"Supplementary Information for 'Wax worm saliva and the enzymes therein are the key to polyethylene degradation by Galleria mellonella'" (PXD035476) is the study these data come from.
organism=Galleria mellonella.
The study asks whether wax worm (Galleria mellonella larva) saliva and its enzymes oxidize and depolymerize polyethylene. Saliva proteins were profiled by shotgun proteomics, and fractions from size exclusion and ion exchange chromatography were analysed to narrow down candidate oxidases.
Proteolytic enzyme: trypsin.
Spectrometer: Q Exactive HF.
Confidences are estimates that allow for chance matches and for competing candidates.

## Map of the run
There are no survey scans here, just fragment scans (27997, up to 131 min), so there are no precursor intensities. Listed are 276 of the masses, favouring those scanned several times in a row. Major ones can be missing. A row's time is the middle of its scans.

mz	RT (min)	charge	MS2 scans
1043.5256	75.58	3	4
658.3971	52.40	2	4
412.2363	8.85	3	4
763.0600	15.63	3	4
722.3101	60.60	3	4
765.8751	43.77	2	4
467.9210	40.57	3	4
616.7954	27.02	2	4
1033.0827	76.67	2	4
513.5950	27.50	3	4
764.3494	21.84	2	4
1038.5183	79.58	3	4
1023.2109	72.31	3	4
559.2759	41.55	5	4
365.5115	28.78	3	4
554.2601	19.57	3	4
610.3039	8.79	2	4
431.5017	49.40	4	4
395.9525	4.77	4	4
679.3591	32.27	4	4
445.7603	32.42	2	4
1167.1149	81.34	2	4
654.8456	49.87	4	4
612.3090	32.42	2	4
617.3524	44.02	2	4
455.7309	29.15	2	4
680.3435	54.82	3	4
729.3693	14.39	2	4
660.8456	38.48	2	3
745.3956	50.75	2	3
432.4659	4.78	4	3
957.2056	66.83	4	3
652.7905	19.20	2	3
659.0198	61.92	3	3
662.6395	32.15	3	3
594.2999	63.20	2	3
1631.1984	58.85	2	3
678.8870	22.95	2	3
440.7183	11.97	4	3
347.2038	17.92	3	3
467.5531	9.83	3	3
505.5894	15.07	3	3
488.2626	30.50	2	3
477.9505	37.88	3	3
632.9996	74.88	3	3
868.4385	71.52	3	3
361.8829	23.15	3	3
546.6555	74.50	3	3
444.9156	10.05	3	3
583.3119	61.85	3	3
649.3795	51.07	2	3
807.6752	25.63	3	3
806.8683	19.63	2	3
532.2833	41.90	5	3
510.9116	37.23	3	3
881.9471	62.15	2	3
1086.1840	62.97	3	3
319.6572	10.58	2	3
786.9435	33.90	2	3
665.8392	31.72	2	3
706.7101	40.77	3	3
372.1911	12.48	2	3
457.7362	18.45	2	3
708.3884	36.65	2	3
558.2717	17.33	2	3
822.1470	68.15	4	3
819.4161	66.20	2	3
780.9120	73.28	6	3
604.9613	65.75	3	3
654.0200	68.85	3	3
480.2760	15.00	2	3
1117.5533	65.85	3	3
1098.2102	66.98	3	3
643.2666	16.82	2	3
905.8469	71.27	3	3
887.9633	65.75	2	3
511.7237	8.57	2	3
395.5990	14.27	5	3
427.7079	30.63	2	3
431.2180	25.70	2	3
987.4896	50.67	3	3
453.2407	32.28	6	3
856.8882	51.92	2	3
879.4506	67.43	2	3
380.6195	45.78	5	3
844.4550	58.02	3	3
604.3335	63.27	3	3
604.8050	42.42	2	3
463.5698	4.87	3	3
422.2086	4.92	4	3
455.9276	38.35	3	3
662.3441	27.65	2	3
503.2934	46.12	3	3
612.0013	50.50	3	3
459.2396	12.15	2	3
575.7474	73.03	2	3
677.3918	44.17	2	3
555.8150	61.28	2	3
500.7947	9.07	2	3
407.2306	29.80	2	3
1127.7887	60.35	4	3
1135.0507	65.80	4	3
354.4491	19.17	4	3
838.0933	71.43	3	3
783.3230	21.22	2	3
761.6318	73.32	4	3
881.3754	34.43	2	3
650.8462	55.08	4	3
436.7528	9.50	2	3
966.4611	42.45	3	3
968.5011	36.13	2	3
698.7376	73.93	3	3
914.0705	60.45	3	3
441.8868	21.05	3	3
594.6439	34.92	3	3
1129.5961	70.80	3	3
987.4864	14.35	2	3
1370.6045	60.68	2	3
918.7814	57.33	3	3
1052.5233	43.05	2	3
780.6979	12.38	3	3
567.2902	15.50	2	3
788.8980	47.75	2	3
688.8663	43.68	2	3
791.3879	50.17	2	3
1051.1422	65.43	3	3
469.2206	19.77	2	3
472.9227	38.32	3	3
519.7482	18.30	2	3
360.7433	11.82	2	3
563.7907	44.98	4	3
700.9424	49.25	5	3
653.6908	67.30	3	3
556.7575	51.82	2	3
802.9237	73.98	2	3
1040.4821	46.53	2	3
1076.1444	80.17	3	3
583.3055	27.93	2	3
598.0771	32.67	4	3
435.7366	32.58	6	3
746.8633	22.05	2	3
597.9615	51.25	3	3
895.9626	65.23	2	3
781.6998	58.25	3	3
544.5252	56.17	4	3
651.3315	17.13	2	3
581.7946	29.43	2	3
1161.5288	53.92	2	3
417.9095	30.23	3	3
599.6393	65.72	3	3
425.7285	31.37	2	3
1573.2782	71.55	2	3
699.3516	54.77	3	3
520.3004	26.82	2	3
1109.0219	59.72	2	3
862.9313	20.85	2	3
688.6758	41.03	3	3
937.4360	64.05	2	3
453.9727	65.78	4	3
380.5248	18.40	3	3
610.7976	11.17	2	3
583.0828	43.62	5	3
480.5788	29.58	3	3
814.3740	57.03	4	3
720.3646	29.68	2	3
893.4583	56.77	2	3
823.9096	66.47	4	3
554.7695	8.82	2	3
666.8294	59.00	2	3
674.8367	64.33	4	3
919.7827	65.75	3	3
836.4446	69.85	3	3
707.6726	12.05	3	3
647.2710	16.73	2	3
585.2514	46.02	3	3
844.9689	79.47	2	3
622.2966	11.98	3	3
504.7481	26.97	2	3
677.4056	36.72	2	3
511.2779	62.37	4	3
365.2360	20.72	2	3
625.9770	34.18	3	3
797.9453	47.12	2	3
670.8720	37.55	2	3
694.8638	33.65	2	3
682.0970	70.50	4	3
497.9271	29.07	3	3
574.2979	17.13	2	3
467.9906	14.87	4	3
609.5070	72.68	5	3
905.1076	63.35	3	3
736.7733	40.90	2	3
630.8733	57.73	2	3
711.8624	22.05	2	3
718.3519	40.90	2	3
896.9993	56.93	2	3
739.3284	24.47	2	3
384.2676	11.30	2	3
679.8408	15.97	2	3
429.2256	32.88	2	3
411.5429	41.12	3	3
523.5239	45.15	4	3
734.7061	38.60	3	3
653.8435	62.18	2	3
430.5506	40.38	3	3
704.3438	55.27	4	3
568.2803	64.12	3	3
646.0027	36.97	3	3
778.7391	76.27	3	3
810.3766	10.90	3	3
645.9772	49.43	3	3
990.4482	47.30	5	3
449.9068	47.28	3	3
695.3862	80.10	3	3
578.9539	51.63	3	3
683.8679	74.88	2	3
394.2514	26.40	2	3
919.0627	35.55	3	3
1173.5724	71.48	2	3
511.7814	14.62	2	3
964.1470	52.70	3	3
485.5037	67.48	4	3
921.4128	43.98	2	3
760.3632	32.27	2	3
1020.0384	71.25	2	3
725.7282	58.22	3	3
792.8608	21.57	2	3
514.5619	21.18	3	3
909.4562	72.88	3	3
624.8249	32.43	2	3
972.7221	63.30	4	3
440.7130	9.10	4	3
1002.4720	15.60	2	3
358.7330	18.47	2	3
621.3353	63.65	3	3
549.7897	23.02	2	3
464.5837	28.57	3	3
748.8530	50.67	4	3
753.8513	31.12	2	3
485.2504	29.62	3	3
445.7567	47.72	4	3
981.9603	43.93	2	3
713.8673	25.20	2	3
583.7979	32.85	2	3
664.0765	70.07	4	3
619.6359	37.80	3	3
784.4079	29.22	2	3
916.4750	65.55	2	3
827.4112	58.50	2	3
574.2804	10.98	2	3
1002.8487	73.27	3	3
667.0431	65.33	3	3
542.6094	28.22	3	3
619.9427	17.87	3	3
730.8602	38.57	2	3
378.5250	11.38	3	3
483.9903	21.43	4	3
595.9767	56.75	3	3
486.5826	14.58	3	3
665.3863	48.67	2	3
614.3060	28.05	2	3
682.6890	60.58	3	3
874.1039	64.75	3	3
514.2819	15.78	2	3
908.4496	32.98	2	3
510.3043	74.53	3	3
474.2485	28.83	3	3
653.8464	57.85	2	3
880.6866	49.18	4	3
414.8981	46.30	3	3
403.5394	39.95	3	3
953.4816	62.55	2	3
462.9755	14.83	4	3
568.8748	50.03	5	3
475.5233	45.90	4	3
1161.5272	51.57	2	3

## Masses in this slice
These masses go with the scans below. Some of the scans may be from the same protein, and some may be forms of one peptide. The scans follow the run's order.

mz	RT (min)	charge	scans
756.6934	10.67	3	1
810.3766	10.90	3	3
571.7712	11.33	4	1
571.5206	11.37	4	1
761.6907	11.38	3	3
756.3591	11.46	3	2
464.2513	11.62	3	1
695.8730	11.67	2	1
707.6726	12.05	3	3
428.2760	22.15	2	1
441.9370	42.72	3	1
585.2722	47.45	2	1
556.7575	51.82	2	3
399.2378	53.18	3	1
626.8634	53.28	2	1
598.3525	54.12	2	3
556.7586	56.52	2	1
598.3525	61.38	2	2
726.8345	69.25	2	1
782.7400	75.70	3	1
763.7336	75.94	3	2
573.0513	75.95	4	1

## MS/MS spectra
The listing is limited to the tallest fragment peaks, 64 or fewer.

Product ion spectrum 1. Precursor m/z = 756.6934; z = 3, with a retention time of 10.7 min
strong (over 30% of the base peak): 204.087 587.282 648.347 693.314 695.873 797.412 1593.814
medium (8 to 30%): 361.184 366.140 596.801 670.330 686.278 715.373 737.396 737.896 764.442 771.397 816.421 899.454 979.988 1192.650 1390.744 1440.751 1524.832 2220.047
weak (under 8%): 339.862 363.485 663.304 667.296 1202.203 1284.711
Peptide call: VVYNVTKPEGER, glycosylated (about 876 Da of glycan, composition uncertain), taking the precursor as the M+1 isotope peak
Certainty: strong, 90%
From: apyrase (Apl, A0A3G1T1Q5)
Identified fragments: 204.087 (HexNAc oxonium), 361.184 (y(3)), 366.140 (HexHexNAc oxonium), 587.282 (y(5)), 596.801 (y(10)++), 695.873 (Y0++), 715.373 (y(6)), 797.412 (Y1++), 816.421 (y(7)), 1390.744 (Y0), 1593.814 (Y1)

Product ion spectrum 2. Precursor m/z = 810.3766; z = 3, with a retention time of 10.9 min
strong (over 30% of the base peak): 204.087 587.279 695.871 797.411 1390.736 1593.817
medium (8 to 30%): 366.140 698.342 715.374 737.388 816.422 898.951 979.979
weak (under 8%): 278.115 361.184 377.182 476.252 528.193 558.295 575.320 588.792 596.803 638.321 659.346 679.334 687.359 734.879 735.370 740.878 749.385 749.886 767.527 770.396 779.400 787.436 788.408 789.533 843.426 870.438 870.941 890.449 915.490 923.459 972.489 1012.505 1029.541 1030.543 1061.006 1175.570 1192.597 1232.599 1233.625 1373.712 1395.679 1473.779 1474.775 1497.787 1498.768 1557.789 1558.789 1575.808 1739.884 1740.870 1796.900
Peptide call: VVYN(HexNAc2Hex3Fuc1)VTKPEGER
Certainty: strong, 90%
From: apyrase (Apl, A0A3G1T1Q5)
Identified fragments: 204.087 (HexNAc oxonium), 278.115 (int(YN)), 361.184 (y(3)), 366.140 (HexHexNAc oxonium), 377.182 (int(VYN)), 476.252 (b(4)), 528.193 (Hex2HexNAc oxonium), 558.295 (b(5)-NH3), 575.320 (b(5)), 587.279 (y(5)), 596.803 (y(10)++), 659.346 (b(6)-NH3), 695.871 (Y0++), 698.342 (y(6)-NH3), 715.374 (y(6)), 787.436 (b(7)-NH3), 797.411 (Y1++), 816.422 (y(7)), 870.438 (Y1+Fuc++), 870.941 (Y1+Fuc++ M+1), 898.951 (Y2++), 915.490 (y(8)), 979.979 (Y3++), 1012.505 (y(9)-NH3), 1029.541 (y(9)), 1030.543 (y(9) M+1), 1061.006 (Y4++), 1175.570 (y(10)-NH3), 1192.597 (y(10)), 1390.736 (Y0), 1593.817 (Y1), 1739.884 (Y1+Fuc), 1796.900 (Y2)

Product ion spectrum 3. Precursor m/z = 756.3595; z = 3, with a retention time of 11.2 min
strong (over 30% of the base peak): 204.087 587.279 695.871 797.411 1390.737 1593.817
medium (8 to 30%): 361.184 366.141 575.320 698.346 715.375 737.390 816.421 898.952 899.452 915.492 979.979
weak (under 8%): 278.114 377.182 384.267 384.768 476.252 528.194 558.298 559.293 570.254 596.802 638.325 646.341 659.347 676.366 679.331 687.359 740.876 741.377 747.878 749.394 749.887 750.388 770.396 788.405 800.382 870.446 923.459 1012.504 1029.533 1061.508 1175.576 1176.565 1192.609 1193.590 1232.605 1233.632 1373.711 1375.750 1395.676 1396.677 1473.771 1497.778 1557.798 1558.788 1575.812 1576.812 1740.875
Peptide call: VVYN(HexNAc2Hex2Fuc1)VTKPEGER
Certainty: strong, 90%
From: apyrase (Apl, A0A3G1T1Q5)
Identified fragments: 204.087 (HexNAc oxonium), 278.114 (int(YN)), 361.184 (y(3)), 366.141 (HexHexNAc oxonium), 377.182 (int(VYN)), 476.252 (b(4)), 528.194 (Hex2HexNAc oxonium), 558.298 (b(5)-NH3), 570.254 (y(5)-NH3), 575.320 (b(5)), 587.279 (y(5)), 596.802 (y(10)++), 646.341 (y(11)++), 659.347 (b(6)-NH3), 676.366 (b(6)), 695.871 (Y0++), 698.346 (y(6)-NH3), 715.375 (y(6)), 797.411 (Y1++), 816.421 (y(7)), 870.446 (Y1+Fuc++), 898.952 (Y2++), 899.452 (Y2++ M+1), 915.492 (y(8)), 979.979 (Y3++), 1012.504 (y(9)-NH3), 1029.533 (y(9)), 1175.576 (y(10)-NH3), 1390.737 (Y0), 1593.817 (Y1)

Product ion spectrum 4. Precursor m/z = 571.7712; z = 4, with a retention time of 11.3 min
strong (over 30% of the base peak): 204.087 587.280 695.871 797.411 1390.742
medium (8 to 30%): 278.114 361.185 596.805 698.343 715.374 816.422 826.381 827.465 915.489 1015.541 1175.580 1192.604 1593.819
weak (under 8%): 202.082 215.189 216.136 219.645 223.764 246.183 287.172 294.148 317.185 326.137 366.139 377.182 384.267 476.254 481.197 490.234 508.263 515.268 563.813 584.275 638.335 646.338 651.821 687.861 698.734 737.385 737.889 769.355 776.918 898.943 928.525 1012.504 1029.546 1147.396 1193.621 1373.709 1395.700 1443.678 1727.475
Peptide call: VVYN(HexNAc2Hex3)VTKPEGER at M+1
Certainty: strong, 90%
From: apyrase (Apl, A0A3G1T1Q5)
Identified fragments: 204.087 (HexNAc oxonium), 278.114 (int(YN)), 294.148 (y(5)++), 361.185 (y(3)), 366.139 (HexHexNAc oxonium), 377.182 (int(VYN)), 476.254 (b(4)), 490.234 (y(4)), 515.268 (y(9)++), 587.280 (y(5)), 596.805 (y(10)++), 646.338 (y(11)++), 695.871 (Y0++), 698.343 (y(6)-NH3), 715.374 (y(6)), 797.411 (Y1++), 816.422 (y(7)), 898.943 (Y2++), 915.489 (y(8)), 1012.504 (y(9)-NH3), 1029.546 (y(9)), 1175.580 (y(10)-NH3), 1192.604 (y(10)), 1390.742 (Y0), 1593.819 (Y1)

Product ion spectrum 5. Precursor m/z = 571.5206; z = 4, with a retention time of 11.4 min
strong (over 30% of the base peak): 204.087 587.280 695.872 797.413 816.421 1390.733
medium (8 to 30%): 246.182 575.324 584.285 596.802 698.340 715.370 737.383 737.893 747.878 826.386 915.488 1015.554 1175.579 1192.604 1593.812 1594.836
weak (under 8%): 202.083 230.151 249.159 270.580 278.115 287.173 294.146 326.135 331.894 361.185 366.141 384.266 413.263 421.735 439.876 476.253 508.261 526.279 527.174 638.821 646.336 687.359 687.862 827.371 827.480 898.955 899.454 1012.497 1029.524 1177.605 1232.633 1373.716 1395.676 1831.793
Peptide call: VVYN(HexNAc2Hex3)VTKPEGER
Certainty: strong, 90%
From: apyrase (Apl, A0A3G1T1Q5)
Identified fragments: 204.087 (HexNAc oxonium), 230.151 (int(TK)), 278.115 (int(YN)), 294.146 (y(5)++), 361.185 (y(3)), 366.141 (HexHexNAc oxonium), 476.253 (b(4)), 575.324 (b(5)), 587.280 (y(5)), 596.802 (y(10)++), 646.336 (y(11)++), 695.872 (Y0++), 698.340 (y(6)-NH3), 715.370 (y(6)), 797.413 (Y1++), 816.421 (y(7)), 898.955 (Y2++), 899.454 (Y2++ M+1), 915.488 (y(8)), 1012.497 (y(9)-NH3), 1029.524 (y(9)), 1175.579 (y(10)-NH3), 1192.604 (y(10)), 1390.733 (Y0), 1593.812 (Y1)

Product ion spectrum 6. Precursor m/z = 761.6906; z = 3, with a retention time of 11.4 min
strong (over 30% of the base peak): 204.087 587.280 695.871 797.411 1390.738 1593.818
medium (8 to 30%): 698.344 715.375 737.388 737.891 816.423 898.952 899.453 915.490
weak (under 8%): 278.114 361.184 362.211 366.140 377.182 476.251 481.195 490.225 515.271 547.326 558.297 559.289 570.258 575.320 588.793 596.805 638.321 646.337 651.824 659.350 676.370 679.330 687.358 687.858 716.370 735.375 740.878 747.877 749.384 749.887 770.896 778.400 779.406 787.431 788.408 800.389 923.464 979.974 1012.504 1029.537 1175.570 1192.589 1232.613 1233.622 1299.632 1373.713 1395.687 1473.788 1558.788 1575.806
Peptide call: VVYN(HexNAc2Hex3)VTKPEGER
Certainty: strong, 90%
From: apyrase (Apl, A0A3G1T1Q5)
Identified fragments: 204.087 (HexNAc oxonium), 278.114 (int(YN)), 361.184 (y(3)), 362.211 (b(3)), 366.140 (HexHexNAc oxonium), 377.182 (int(VYN)), 476.251 (b(4)), 490.225 (y(4)), 515.271 (y(9)++), 547.326 (a(5)), 558.297 (b(5)-NH3), 570.258 (y(5)-NH3), 575.320 (b(5)), 587.280 (y(5)), 596.805 (y(10)++), 646.337 (y(11)++), 676.370 (b(6)), 695.871 (Y0++), 698.344 (y(6)-NH3), 715.375 (y(6)), 787.431 (b(7)-NH3), 797.411 (Y1++), 816.423 (y(7)), 898.952 (Y2++), 899.453 (Y2++ M+1), 915.490 (y(8)), 979.974 (Y3++), 1012.504 (y(9)-NH3), 1029.537 (y(9)), 1175.570 (y(10)-NH3), 1192.589 (y(10)), 1390.738 (Y0), 1593.818 (Y1)

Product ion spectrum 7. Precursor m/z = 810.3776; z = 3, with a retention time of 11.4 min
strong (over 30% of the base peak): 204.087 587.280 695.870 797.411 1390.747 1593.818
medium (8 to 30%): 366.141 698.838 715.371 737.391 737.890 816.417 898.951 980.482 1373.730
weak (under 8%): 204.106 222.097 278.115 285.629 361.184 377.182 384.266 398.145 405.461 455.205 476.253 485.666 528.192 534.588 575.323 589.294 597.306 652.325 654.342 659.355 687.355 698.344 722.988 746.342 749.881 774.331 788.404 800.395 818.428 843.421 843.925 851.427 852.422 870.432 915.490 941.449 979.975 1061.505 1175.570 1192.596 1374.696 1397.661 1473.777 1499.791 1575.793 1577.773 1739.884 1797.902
Peptide call: VVYN(HexNAc2Hex3Fuc1)VTKPEGER
Certainty: strong, 90%
From: apyrase (Apl, A0A3G1T1Q5)
Identified fragments: 204.087 (HexNAc oxonium), 278.115 (int(YN)), 285.629 (y(5)-NH3++), 361.184 (y(3)), 366.141 (HexHexNAc oxonium), 377.182 (int(VYN)), 476.253 (b(4)), 528.192 (Hex2HexNAc oxonium), 575.323 (b(5)), 587.280 (y(5)), 695.870 (Y0++), 698.344 (y(6)-NH3), 715.371 (y(6)), 797.411 (Y1++), 816.417 (y(7)), 870.432 (Y1+Fuc++), 898.951 (Y2++), 915.490 (y(8)), 979.975 (Y3++), 980.482 (Y3++ M+1), 1175.570 (y(10)-NH3), 1192.596 (y(10)), 1390.747 (Y0), 1593.818 (Y1), 1739.884 (Y1+Fuc)

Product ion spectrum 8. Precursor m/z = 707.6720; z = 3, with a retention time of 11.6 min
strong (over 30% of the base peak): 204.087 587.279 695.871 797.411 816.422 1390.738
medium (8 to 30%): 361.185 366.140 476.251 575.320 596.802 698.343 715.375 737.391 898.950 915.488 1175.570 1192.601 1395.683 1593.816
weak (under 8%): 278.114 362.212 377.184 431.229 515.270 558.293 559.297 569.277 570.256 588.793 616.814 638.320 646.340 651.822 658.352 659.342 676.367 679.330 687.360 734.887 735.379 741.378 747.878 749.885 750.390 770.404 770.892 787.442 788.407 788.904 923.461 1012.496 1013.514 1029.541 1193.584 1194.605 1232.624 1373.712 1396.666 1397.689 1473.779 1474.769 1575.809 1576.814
Peptide call: VVYN(HexNAc2Hex2)VTKPEGER
Certainty: strong, 90%
From: apyrase (Apl, A0A3G1T1Q5)
Identified fragments: 204.087 (HexNAc oxonium), 278.114 (int(YN)), 361.185 (y(3)), 362.212 (b(3)), 366.140 (HexHexNAc oxonium), 377.184 (int(VYN)), 431.229 (y(11)+++), 476.251 (b(4)), 515.270 (y(9)++), 558.293 (b(5)-NH3), 570.256 (y(5)-NH3), 575.320 (b(5)), 587.279 (y(5)), 596.802 (y(10)++), 646.340 (y(11)++), 658.352 (b(6)-H2O), 659.342 (b(6)-NH3), 676.367 (b(6)), 695.871 (Y0++), 698.343 (y(6)-NH3), 715.375 (y(6)), 787.442 (b(7)-NH3), 797.411 (Y1++), 816.422 (y(7)), 898.950 (Y2++), 915.488 (y(8)), 1029.541 (y(9)), 1175.570 (y(10)-NH3), 1192.601 (y(10)), 1390.738 (Y0), 1593.816 (Y1)

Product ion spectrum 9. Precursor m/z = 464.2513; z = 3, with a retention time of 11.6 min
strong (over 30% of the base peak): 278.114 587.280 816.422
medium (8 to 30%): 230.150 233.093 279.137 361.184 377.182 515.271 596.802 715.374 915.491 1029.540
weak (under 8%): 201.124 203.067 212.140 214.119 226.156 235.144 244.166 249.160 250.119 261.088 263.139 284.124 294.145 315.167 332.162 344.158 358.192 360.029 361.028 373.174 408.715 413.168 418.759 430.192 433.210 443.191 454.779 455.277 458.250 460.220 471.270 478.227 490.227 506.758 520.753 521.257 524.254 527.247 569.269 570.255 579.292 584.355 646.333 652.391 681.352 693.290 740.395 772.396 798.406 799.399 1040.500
Peptide call: VVYNVTKPEGER
Certainty: very strong, 99%
From: apyrase (Apl, A0A3G1T1Q5)
Identified fragments: 201.124 (int(VT)), 212.140 (int(TK-H2O)), 214.119 (int(NV)), 226.156 (int(KP)), 230.150 (int(TK)), 235.144 (int(VY-CO)), 250.119 (int(YN-CO)), 263.139 (int(VY)), 278.114 (int(YN)), 284.124 (int(PEG)), 294.145 (y(5)++), 315.167 (int(NVT)), 344.158 (y(3)-NH3), 358.192 (y(6)++), 361.184 (y(3)), 377.182 (int(VYN)), 408.715 (y(7)++), 413.168 (int(PEGE)), 458.250 (y(8)++), 478.227 (int(YNVT)), 490.227 (y(4)), 506.758 (y(9)-NH3++), 515.271 (y(9)++), 569.269 (y(5)-H2O), 570.255 (y(5)-NH3), 587.280 (y(5)), 596.802 (y(10)++), 646.333 (y(11)++), 715.374 (y(6)), 798.406 (y(7)-H2O), 799.399 (y(7)-NH3), 816.422 (y(7)), 915.491 (y(8)), 1029.540 (y(9))

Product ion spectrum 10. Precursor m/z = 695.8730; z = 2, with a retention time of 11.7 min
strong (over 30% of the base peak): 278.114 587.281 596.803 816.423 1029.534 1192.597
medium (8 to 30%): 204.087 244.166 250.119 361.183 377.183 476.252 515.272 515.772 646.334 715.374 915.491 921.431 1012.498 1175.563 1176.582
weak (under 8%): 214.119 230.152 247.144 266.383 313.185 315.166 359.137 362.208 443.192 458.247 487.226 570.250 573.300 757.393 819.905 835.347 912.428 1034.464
The same neutral mass as scan 9, at another charge and at about the same time. Recurring here: scan 9's y(6), y(7), y(8), y(8)++, y(9), y(9)++, y(10)++ and y(11)++.
Peptide call: VVYNVTKPEGER
Certainty: very strong, 99%
From: apyrase (Apl, A0A3G1T1Q5)
Identified fragments: 214.119 (int(NV)), 230.152 (int(TK)), 250.119 (int(YN-CO)), 278.114 (int(YN)), 315.166 (int(NVT)), 361.183 (y(3)), 362.208 (b(3)), 377.183 (int(VYN)), 458.247 (y(8)++), 476.252 (b(4)), 515.272 (y(9)++), 570.250 (y(5)-NH3), 587.281 (y(5)), 596.803 (y(10)++), 646.334 (y(11)++), 715.374 (y(6)), 816.423 (y(7)), 915.491 (y(8)), 1012.498 (y(9)-NH3), 1029.534 (y(9)), 1175.563 (y(10)-NH3), 1192.597 (y(10))

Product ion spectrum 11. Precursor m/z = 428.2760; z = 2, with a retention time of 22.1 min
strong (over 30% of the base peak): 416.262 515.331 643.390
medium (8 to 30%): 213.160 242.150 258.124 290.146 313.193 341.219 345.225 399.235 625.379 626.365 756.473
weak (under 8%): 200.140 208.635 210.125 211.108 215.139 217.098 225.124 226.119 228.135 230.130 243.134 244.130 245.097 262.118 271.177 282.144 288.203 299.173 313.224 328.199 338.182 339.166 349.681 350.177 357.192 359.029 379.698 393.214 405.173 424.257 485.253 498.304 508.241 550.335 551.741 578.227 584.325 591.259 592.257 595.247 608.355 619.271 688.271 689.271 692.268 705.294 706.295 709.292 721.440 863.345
Peptide call: VLQVAGLR
Certainty: very strong, 99%
From: apyrase (Apl, A0A3G1T1Q5)
Identified fragments: 200.140 (int(QV-CO)), 208.635 (y(4)++), 213.160 (b(2)), 228.135 (int(QV)), 242.150 (int(LQ)), 271.177 (y(2)-NH3), 288.203 (y(2)), 299.173 (int(QVA)), 313.224 (a(3)), 328.199 (y(3)-NH3), 341.219 (b(3)), 345.225 (y(3)), 399.235 (y(4)-NH3), 416.262 (y(4)), 498.304 (y(5)-NH3), 515.331 (y(5)), 550.335 (b(6)-H2O), 626.365 (y(6)-NH3), 643.390 (y(6)), 756.473 (y(7))

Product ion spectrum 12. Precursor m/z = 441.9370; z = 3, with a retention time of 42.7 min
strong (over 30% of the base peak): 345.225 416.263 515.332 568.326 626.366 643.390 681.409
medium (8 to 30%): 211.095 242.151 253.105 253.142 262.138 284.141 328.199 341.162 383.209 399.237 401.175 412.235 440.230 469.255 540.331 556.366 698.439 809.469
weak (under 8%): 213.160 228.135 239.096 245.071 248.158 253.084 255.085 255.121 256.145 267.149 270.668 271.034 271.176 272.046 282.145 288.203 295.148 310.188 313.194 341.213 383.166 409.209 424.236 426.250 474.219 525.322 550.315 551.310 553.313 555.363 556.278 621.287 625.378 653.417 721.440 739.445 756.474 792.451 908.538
Against scan 11, this peptide measures about 468.25 Da heavier. Recurring here: that scan's y(2), y(3), y(4), y(5), y(6) and y(7). Moved by the same mass: that scan's b(2) to 681.409 (b(6) here), b(3) to 809.469 (b(7) here).
Peptide call: KGPWVLQVAGLR
Certainty: very strong, 99%
From: apyrase (Apl, A0A3G1T1Q5)
Identified fragments: 213.160 (int(VL)), 228.135 (int(QV)), 242.151 (int(LQ)), 256.145 (int(PW-CO)), 271.176 (y(2)-NH3), 284.141 (int(PW)), 288.203 (y(2)), 328.199 (y(3)-NH3), 341.162 (int(GPW)), 345.225 (y(3)), 383.209 (int(PWV)), 399.237 (y(4)-NH3), 416.263 (y(4)), 440.230 (int(GPWV)), 469.255 (b(4)), 515.332 (y(5)), 540.331 (a(5)), 550.315 (b(5)-H2O), 568.326 (b(5)), 626.366 (y(6)-NH3), 643.390 (y(6)), 653.417 (a(6)), 681.409 (b(6)), 739.445 (y(7)-NH3), 756.474 (y(7)), 809.469 (b(7)), 908.538 (b(8))

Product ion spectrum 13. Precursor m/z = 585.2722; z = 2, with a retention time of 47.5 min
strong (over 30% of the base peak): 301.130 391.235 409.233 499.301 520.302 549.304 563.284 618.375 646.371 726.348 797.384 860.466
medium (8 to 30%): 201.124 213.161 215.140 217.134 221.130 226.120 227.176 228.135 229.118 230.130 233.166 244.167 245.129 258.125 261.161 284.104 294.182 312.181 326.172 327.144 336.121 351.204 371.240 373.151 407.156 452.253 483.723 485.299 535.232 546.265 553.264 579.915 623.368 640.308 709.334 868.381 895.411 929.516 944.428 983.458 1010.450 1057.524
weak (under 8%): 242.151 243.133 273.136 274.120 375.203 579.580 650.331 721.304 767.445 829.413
Peptide call: DAWAYD(cam)PFK
Certainty: strong, 90%
From: apyrase (Apl, A0A3G1T1Q5)
Identified fragments: 294.182 (y(2)), 373.151 (b(3)), 391.235 (y(3)), 407.156 (int(AYD(cam))), 483.723 (y(7)-NH3++), 563.284 (y(4)), 726.348 (y(5)), 797.384 (y(6)), 983.458 (y(7))

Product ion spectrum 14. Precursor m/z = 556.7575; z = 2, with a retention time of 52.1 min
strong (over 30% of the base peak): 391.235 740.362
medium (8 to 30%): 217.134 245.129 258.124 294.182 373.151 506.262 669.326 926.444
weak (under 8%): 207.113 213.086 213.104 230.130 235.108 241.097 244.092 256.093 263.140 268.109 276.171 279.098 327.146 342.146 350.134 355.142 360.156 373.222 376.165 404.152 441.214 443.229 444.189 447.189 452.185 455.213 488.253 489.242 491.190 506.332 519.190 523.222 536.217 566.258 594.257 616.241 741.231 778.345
Relative to scan 13, this peptide measures about 57.03 Da lighter. Shared peaks include that scan's b(3), y(2) and y(3). Moved by the same mass: that scan's y(4) to 506.262, y(5) to 669.326, y(6) to 740.362, y(7) to 926.444.
Peptide call: DAWAYDPFK
Certainty: very strong, 99%
From: apyrase (Apl, A0A3G1T1Q5)
Identified fragments: 207.113 (int(AY-CO)), 213.086 (int(DP)), 217.134 (int(PF-CO)), 230.130 (int(AW-CO)), 235.108 (int(AY)), 245.129 (int(PF)), 258.124 (int(AW)), 276.171 (y(2)-H2O), 279.098 (int(YD)), 294.182 (y(2)), 350.134 (int(AYD)), 355.142 (b(3)-H2O), 360.156 (int(DPF)), 373.151 (b(3)), 373.222 (y(3)-H2O), 391.235 (y(3)), 444.189 (b(4)), 447.189 (int(AYDP)), 455.213 (y(7)-NH3++), 488.253 (y(4)-H2O), 506.262 (y(4)), 523.222 (int(YDPF)), 536.217 (int(WAYD)), 669.326 (y(5)), 740.362 (y(6)), 926.444 (y(7))

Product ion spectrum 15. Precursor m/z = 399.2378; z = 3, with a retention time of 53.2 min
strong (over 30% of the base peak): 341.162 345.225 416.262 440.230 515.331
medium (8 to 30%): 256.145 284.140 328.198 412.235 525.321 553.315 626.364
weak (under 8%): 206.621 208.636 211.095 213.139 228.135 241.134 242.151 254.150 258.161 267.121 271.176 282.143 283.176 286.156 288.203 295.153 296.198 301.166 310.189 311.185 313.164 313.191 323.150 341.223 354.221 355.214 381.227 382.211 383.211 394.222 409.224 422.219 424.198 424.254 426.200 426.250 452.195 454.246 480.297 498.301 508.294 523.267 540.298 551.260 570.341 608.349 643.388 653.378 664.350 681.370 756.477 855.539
Relative to scan 12, this peptide measures about 128.10 Da lighter. The peaks in common include scan 12's y(2), y(3), y(4), y(5), y(6) and y(7). Shifted by that mass: that scan's b(4) to 341.162 (b(3) here), b(5) to 440.230 (b(4) here), b(6) to 553.315 (b(5) here), b(7) to 681.370 (b(6) here).
Peptide call: GPWVLQVAGLR
Certainty: very strong, 99%
From: apyrase (Apl, A0A3G1T1Q5)
Identified fragments: 208.636 (y(4)++), 228.135 (int(QV)), 242.151 (int(LQ)), 256.145 (int(PW-CO)), 258.161 (int(WV-CO)), 271.176 (y(2)-NH3), 284.140 (int(PW)), 286.156 (int(WV)), 288.203 (y(2)), 313.164 (a(3)), 323.150 (b(3)-H2O), 328.198 (y(3)-NH3), 341.162 (b(3)), 345.225 (y(3)), 383.211 (int(PWV)), 412.235 (a(4)), 416.262 (y(4)), 422.219 (b(4)-H2O), 440.230 (b(4)), 498.301 (y(5)-NH3), 515.331 (y(5)), 525.321 (a(5)), 553.315 (b(5)), 626.364 (y(6)-NH3), 643.388 (y(6)), 653.378 (a(6)), 664.350 (b(6)-NH3), 681.370 (b(6)), 756.477 (y(7)), 855.539 (y(8))

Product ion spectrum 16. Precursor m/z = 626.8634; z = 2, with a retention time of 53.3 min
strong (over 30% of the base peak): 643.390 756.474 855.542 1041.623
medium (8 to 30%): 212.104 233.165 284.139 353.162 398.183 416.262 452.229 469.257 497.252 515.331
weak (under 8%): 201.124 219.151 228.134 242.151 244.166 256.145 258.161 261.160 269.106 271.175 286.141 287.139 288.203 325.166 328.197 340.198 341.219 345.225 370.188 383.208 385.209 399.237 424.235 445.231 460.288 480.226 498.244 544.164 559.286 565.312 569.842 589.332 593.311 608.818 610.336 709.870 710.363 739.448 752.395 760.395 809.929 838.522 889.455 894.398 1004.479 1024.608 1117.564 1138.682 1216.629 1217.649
Against scan 15, the neutral mass is about 57.02 Da heavier. Recurring here: that scan's y(2), y(3), y(4), y(5), y(6), y(7) and y(8). Moved by the same mass: that scan's b(3) to 398.183, b(4) to 497.252, b(5) to 610.336.
Peptide call: (cam)-GPWVLQVAGLR
Certainty: strong, 85%
From: apyrase (Apl, A0A3G1T1Q5)
Identified fragments: 212.104 (b(2)), 228.134 (int(QV)), 242.151 (int(LQ)), 256.145 (int(PW-CO)), 271.175 (y(2)-NH3), 284.139 (int(PW)), 288.203 (y(2)), 328.197 (y(3)-NH3), 341.219 (int(VLQ)), 345.225 (y(3)), 370.188 (a(3)), 383.208 (int(PWV)), 398.183 (b(3)), 399.237 (y(4)-NH3), 416.262 (y(4)), 469.257 (a(4)), 497.252 (b(4)), 515.331 (y(5)), 569.842 (y(10)++), 610.336 (b(5)), 643.390 (y(6)), 739.448 (y(7)-NH3), 756.474 (y(7)), 838.522 (y(8)-NH3), 855.542 (y(8)), 1041.623 (y(9)), 1138.682 (y(10))

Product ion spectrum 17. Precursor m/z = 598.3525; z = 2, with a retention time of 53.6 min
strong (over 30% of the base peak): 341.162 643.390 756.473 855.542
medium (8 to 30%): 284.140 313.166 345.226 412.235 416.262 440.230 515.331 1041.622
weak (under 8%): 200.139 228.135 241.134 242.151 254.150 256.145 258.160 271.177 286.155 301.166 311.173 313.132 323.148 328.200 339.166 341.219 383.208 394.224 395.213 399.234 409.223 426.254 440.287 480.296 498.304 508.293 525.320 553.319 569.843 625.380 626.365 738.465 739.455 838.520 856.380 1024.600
Same neutral mass as scan 15, at another charge and at about the same time. Recurring here: that scan's b(4), b(5), y(3), y(4), y(5), y(6), y(7) and y(8).
Peptide call: GPWVLQVAGLR
Certainty: very strong, 99%
From: apyrase (Apl, A0A3G1T1Q5)
Identified fragments: 200.139 (int(QV-CO)), 228.135 (int(QV)), 242.151 (int(LQ)), 256.145 (int(PW-CO)), 258.160 (int(WV-CO)), 271.177 (y(2)-NH3), 284.140 (int(PW)), 286.155 (int(WV)), 313.166 (a(3)), 323.148 (b(3)-H2O), 328.200 (y(3)-NH3), 341.162 (b(3)), 341.219 (int(VLQ)), 345.226 (y(3)), 383.208 (int(PWV)), 399.234 (y(4)-NH3), 412.235 (a(4)), 416.262 (y(4)), 440.230 (b(4)), 440.287 (int(VLQV)), 498.304 (y(5)-NH3), 515.331 (y(5)), 525.320 (a(5)), 553.319 (b(5)), 569.843 (y(10)++), 626.365 (y(6)-NH3), 643.390 (y(6)), 739.455 (y(7)-NH3), 756.473 (y(7)), 838.520 (y(8)-NH3), 855.542 (y(8)), 1024.600 (y(9)-NH3), 1041.622 (y(9))

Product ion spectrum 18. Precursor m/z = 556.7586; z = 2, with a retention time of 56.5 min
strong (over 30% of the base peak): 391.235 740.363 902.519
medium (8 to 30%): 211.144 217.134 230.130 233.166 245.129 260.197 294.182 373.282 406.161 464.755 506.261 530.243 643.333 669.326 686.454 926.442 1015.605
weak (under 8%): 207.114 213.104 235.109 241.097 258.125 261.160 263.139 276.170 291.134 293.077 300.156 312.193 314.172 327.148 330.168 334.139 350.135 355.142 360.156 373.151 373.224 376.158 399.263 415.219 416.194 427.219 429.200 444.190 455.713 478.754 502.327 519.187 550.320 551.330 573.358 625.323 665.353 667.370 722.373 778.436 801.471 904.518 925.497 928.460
Same precursor as scan 14, but 4 min later. Recurring here: that scan's b(3), b(4), y(2), y(3), y(4), y(5), y(6) and y(7).
Peptide call: DAWAYDPFK
Certainty: very strong, 99%
From: apyrase (Apl, A0A3G1T1Q5)
Identified fragments: 276.170 (y(2)-H2O), 294.182 (y(2)), 350.135 (int(AYD)), 355.142 (b(3)-H2O), 360.156 (int(DPF)), 373.151 (b(3)), 373.224 (y(3)-H2O), 391.235 (y(3)), 416.194 (a(4)), 444.190 (b(4)), 506.261 (y(4)), 669.326 (y(5)), 740.363 (y(6)), 926.442 (y(7))

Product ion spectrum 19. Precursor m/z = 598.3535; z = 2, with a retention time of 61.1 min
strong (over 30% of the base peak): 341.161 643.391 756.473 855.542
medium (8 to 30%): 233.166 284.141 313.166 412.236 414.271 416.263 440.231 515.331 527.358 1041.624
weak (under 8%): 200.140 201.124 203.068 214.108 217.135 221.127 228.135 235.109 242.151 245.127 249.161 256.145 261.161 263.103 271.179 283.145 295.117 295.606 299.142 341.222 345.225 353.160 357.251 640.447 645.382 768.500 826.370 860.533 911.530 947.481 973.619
Same neutral mass as scan 15, at another charge, but 8 min later. The peaks in common include scan 15's b(3), b(4), y(3), y(4), y(5), y(6), y(7) and y(8).
Peptide call: GPWVLQVAGLR
Certainty: very strong, 99%
From: apyrase (Apl, A0A3G1T1Q5)
Identified fragments: 200.140 (int(QV-CO)), 228.135 (int(QV)), 242.151 (int(LQ)), 256.145 (int(PW-CO)), 271.179 (y(2)-NH3), 284.141 (int(PW)), 313.166 (a(3)), 341.161 (b(3)), 345.225 (y(3)), 412.236 (a(4)), 416.263 (y(4)), 440.231 (b(4)), 515.331 (y(5)), 643.391 (y(6)), 756.473 (y(7)), 855.542 (y(8)), 1041.624 (y(9))

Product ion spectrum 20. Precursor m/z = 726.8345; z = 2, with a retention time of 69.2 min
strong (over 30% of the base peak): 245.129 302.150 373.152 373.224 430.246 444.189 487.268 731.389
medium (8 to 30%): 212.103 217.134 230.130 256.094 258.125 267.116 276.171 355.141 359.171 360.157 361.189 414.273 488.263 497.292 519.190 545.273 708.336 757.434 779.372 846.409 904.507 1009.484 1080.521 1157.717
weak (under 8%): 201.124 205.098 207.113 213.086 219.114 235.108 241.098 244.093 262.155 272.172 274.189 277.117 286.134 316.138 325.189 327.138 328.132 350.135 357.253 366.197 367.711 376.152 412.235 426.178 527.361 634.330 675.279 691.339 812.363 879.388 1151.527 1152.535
Compared with scan 13, the neutral mass is about 283.12 Da heavier. The peaks in common include that scan's b(3). Moved by the same mass: that scan's y(4) to 846.409 (y(7) here), y(5) to 1009.484 (y(8) here), y(6) to 1080.521 (y(9) here).
Peptide call: DAWAYDPFKGPW
Certainty: very strong, 99%
From: apyrase (Apl, A0A3G1T1Q5)
Identified fragments: 205.098 (y(1)), 207.113 (int(AY-CO)), 213.086 (int(DP)), 217.134 (int(PF-CO)), 230.130 (int(AW-CO)), 235.108 (int(AY)), 245.129 (int(PF)), 258.125 (int(AW)), 276.171 (int(FK)), 302.150 (y(2)), 350.135 (int(AYD)), 355.141 (b(3)-H2O), 359.171 (y(3)), 360.157 (int(DPF)), 366.197 (y(6)++), 373.152 (b(3)), 373.224 (int(PFK)), 376.152 (int(YDP)), 426.178 (b(4)-H2O), 430.246 (int(PFKG)), 444.189 (b(4)), 487.268 (y(4)), 634.330 (y(5)), 731.389 (y(6)), 846.409 (y(7)), 1009.484 (y(8)), 1080.521 (y(9)), 1151.527 (b(10)), 1152.535 (b(10) M+1)

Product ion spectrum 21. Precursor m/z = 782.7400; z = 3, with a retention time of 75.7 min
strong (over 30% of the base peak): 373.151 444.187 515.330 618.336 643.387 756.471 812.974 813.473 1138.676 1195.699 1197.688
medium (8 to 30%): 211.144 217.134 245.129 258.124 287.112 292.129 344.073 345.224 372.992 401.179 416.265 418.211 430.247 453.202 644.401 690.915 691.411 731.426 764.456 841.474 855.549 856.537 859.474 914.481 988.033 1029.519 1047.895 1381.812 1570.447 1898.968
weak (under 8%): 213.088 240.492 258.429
Against scan 20, the neutral mass is about 893.54 Da heavier. Shared peaks include that scan's b(3) and b(4). Shifted by that mass, divided by the ion's charge: that scan's y(2) to 1195.699 (y(11) here), y(6)++ to 812.974 (y(14)++ here).
Peptide call: DAWAYDPFK(cam)GPWVLQVAGLR
Certainty: strong, 90%
From: apyrase (Apl, A0A3G1T1Q5)
Identified fragments: 213.088 (int(DP)), 217.134 (int(PF-CO)), 245.129 (int(PF)), 258.124 (int(AW)), 345.224 (y(3)), 373.151 (b(3)), 416.265 (y(4)), 430.247 (int(PFK(cam))), 444.187 (b(4)), 515.330 (y(5)), 643.387 (y(6)), 690.915 (y(12)++), 691.411 (y(12)++ M+1), 756.471 (y(7)), 764.456 (y(13)++), 812.974 (y(14)++), 813.473 (y(14)++ M+1), 855.549 (y(8)), 1138.676 (y(10)), 1195.699 (y(11))

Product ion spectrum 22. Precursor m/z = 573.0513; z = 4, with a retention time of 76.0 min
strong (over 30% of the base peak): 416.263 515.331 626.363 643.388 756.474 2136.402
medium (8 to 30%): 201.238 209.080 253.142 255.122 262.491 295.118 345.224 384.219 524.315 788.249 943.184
Compared with scan 21, the neutral mass is about 57.02 Da lighter. Recurring here: that scan's y(3), y(4), y(5), y(6) and y(7).
Peptide call: DAWAYDPFKGPWVLQVAGLR
Certainty: strong, 90%
From: apyrase (Apl, A0A3G1T1Q5)
Identified fragments: 345.224 (y(3)), 416.263 (y(4)), 515.331 (y(5)), 626.363 (y(6)-NH3), 643.388 (y(6)), 756.474 (y(7))

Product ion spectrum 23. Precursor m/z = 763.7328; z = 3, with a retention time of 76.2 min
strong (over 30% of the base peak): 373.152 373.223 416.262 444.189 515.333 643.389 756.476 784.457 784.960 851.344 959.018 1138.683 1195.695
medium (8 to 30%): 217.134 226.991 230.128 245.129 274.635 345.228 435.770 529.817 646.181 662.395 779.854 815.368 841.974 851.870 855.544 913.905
The same neutral mass as scan 22, in a different charge state and at about the same time. The peaks in common include scan 22's y(3), y(4), y(5), y(6) and y(7).
Peptide call: DAWAYDPFKGPWVLQVAGLR
Certainty: very strong, 99%
From: apyrase (Apl, A0A3G1T1Q5)
Identified fragments: 217.134 (int(PF-CO)), 245.129 (int(PF)), 345.228 (y(3)), 373.152 (b(3)), 373.223 (int(PFK)), 416.262 (y(4)), 444.189 (b(4)), 515.333 (y(5)), 643.389 (y(6)), 662.395 (y(12)++), 756.476 (y(7)), 784.457 (y(14)++), 784.960 (y(14)++ M+1), 841.974 (y(15)++), 855.544 (y(8)), 959.018 (y(17)++), 1138.683 (y(10)), 1195.695 (y(11))

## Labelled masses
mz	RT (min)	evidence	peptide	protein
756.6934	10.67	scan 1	VVYNVTKPEGER plus an N-glycan near 876 Da; its composition is open, taking the precursor as the M+1 isotope peak	Apl
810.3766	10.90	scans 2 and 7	VVYN(HexNAc2Hex3Fuc1)VTKPEGER	Apl
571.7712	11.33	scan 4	VVYN(HexNAc2Hex3)VTKPEGER at M+1	Apl
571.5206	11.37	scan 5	VVYN(HexNAc2Hex3)VTKPEGER	Apl
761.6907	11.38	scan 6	VVYN(HexNAc2Hex3)VTKPEGER	Apl
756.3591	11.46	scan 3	VVYN(HexNAc2Hex2Fuc1)VTKPEGER	Apl
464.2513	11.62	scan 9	VVYNVTKPEGER	Apl
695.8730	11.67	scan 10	VVYNVTKPEGER	Apl
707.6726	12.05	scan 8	VVYN(HexNAc2Hex2)VTKPEGER	Apl
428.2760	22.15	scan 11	VLQVAGLR	Apl
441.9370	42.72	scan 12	KGPWVLQVAGLR	Apl
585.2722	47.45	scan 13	DAWAYD(cam)PFK	Apl
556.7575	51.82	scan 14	DAWAYDPFK	Apl
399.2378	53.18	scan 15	GPWVLQVAGLR	Apl
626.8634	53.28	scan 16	(cam)-GPWVLQVAGLR	Apl
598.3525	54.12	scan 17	GPWVLQVAGLR	Apl
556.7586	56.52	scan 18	DAWAYDPFK	Apl
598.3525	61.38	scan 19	GPWVLQVAGLR	Apl
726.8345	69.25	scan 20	DAWAYDPFKGPW	Apl
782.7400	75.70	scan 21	DAWAYDPFK(cam)GPWVLQVAGLR	Apl
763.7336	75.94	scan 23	DAWAYDPFKGPWVLQVAGLR	Apl
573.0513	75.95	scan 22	DAWAYDPFKGPWVLQVAGLR	Apl

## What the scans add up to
- Scans 1, 2, 3, 4, 5, 6, 7, 8, 9, 10, 11, 12, 13, 14, 15, 16, 17, 18, 19, 20, 21, 22 and 23: 7 peptides of apyrase (Apl, A0A3G1T1Q5). These scans cover residues 437-468 of its 545 residues.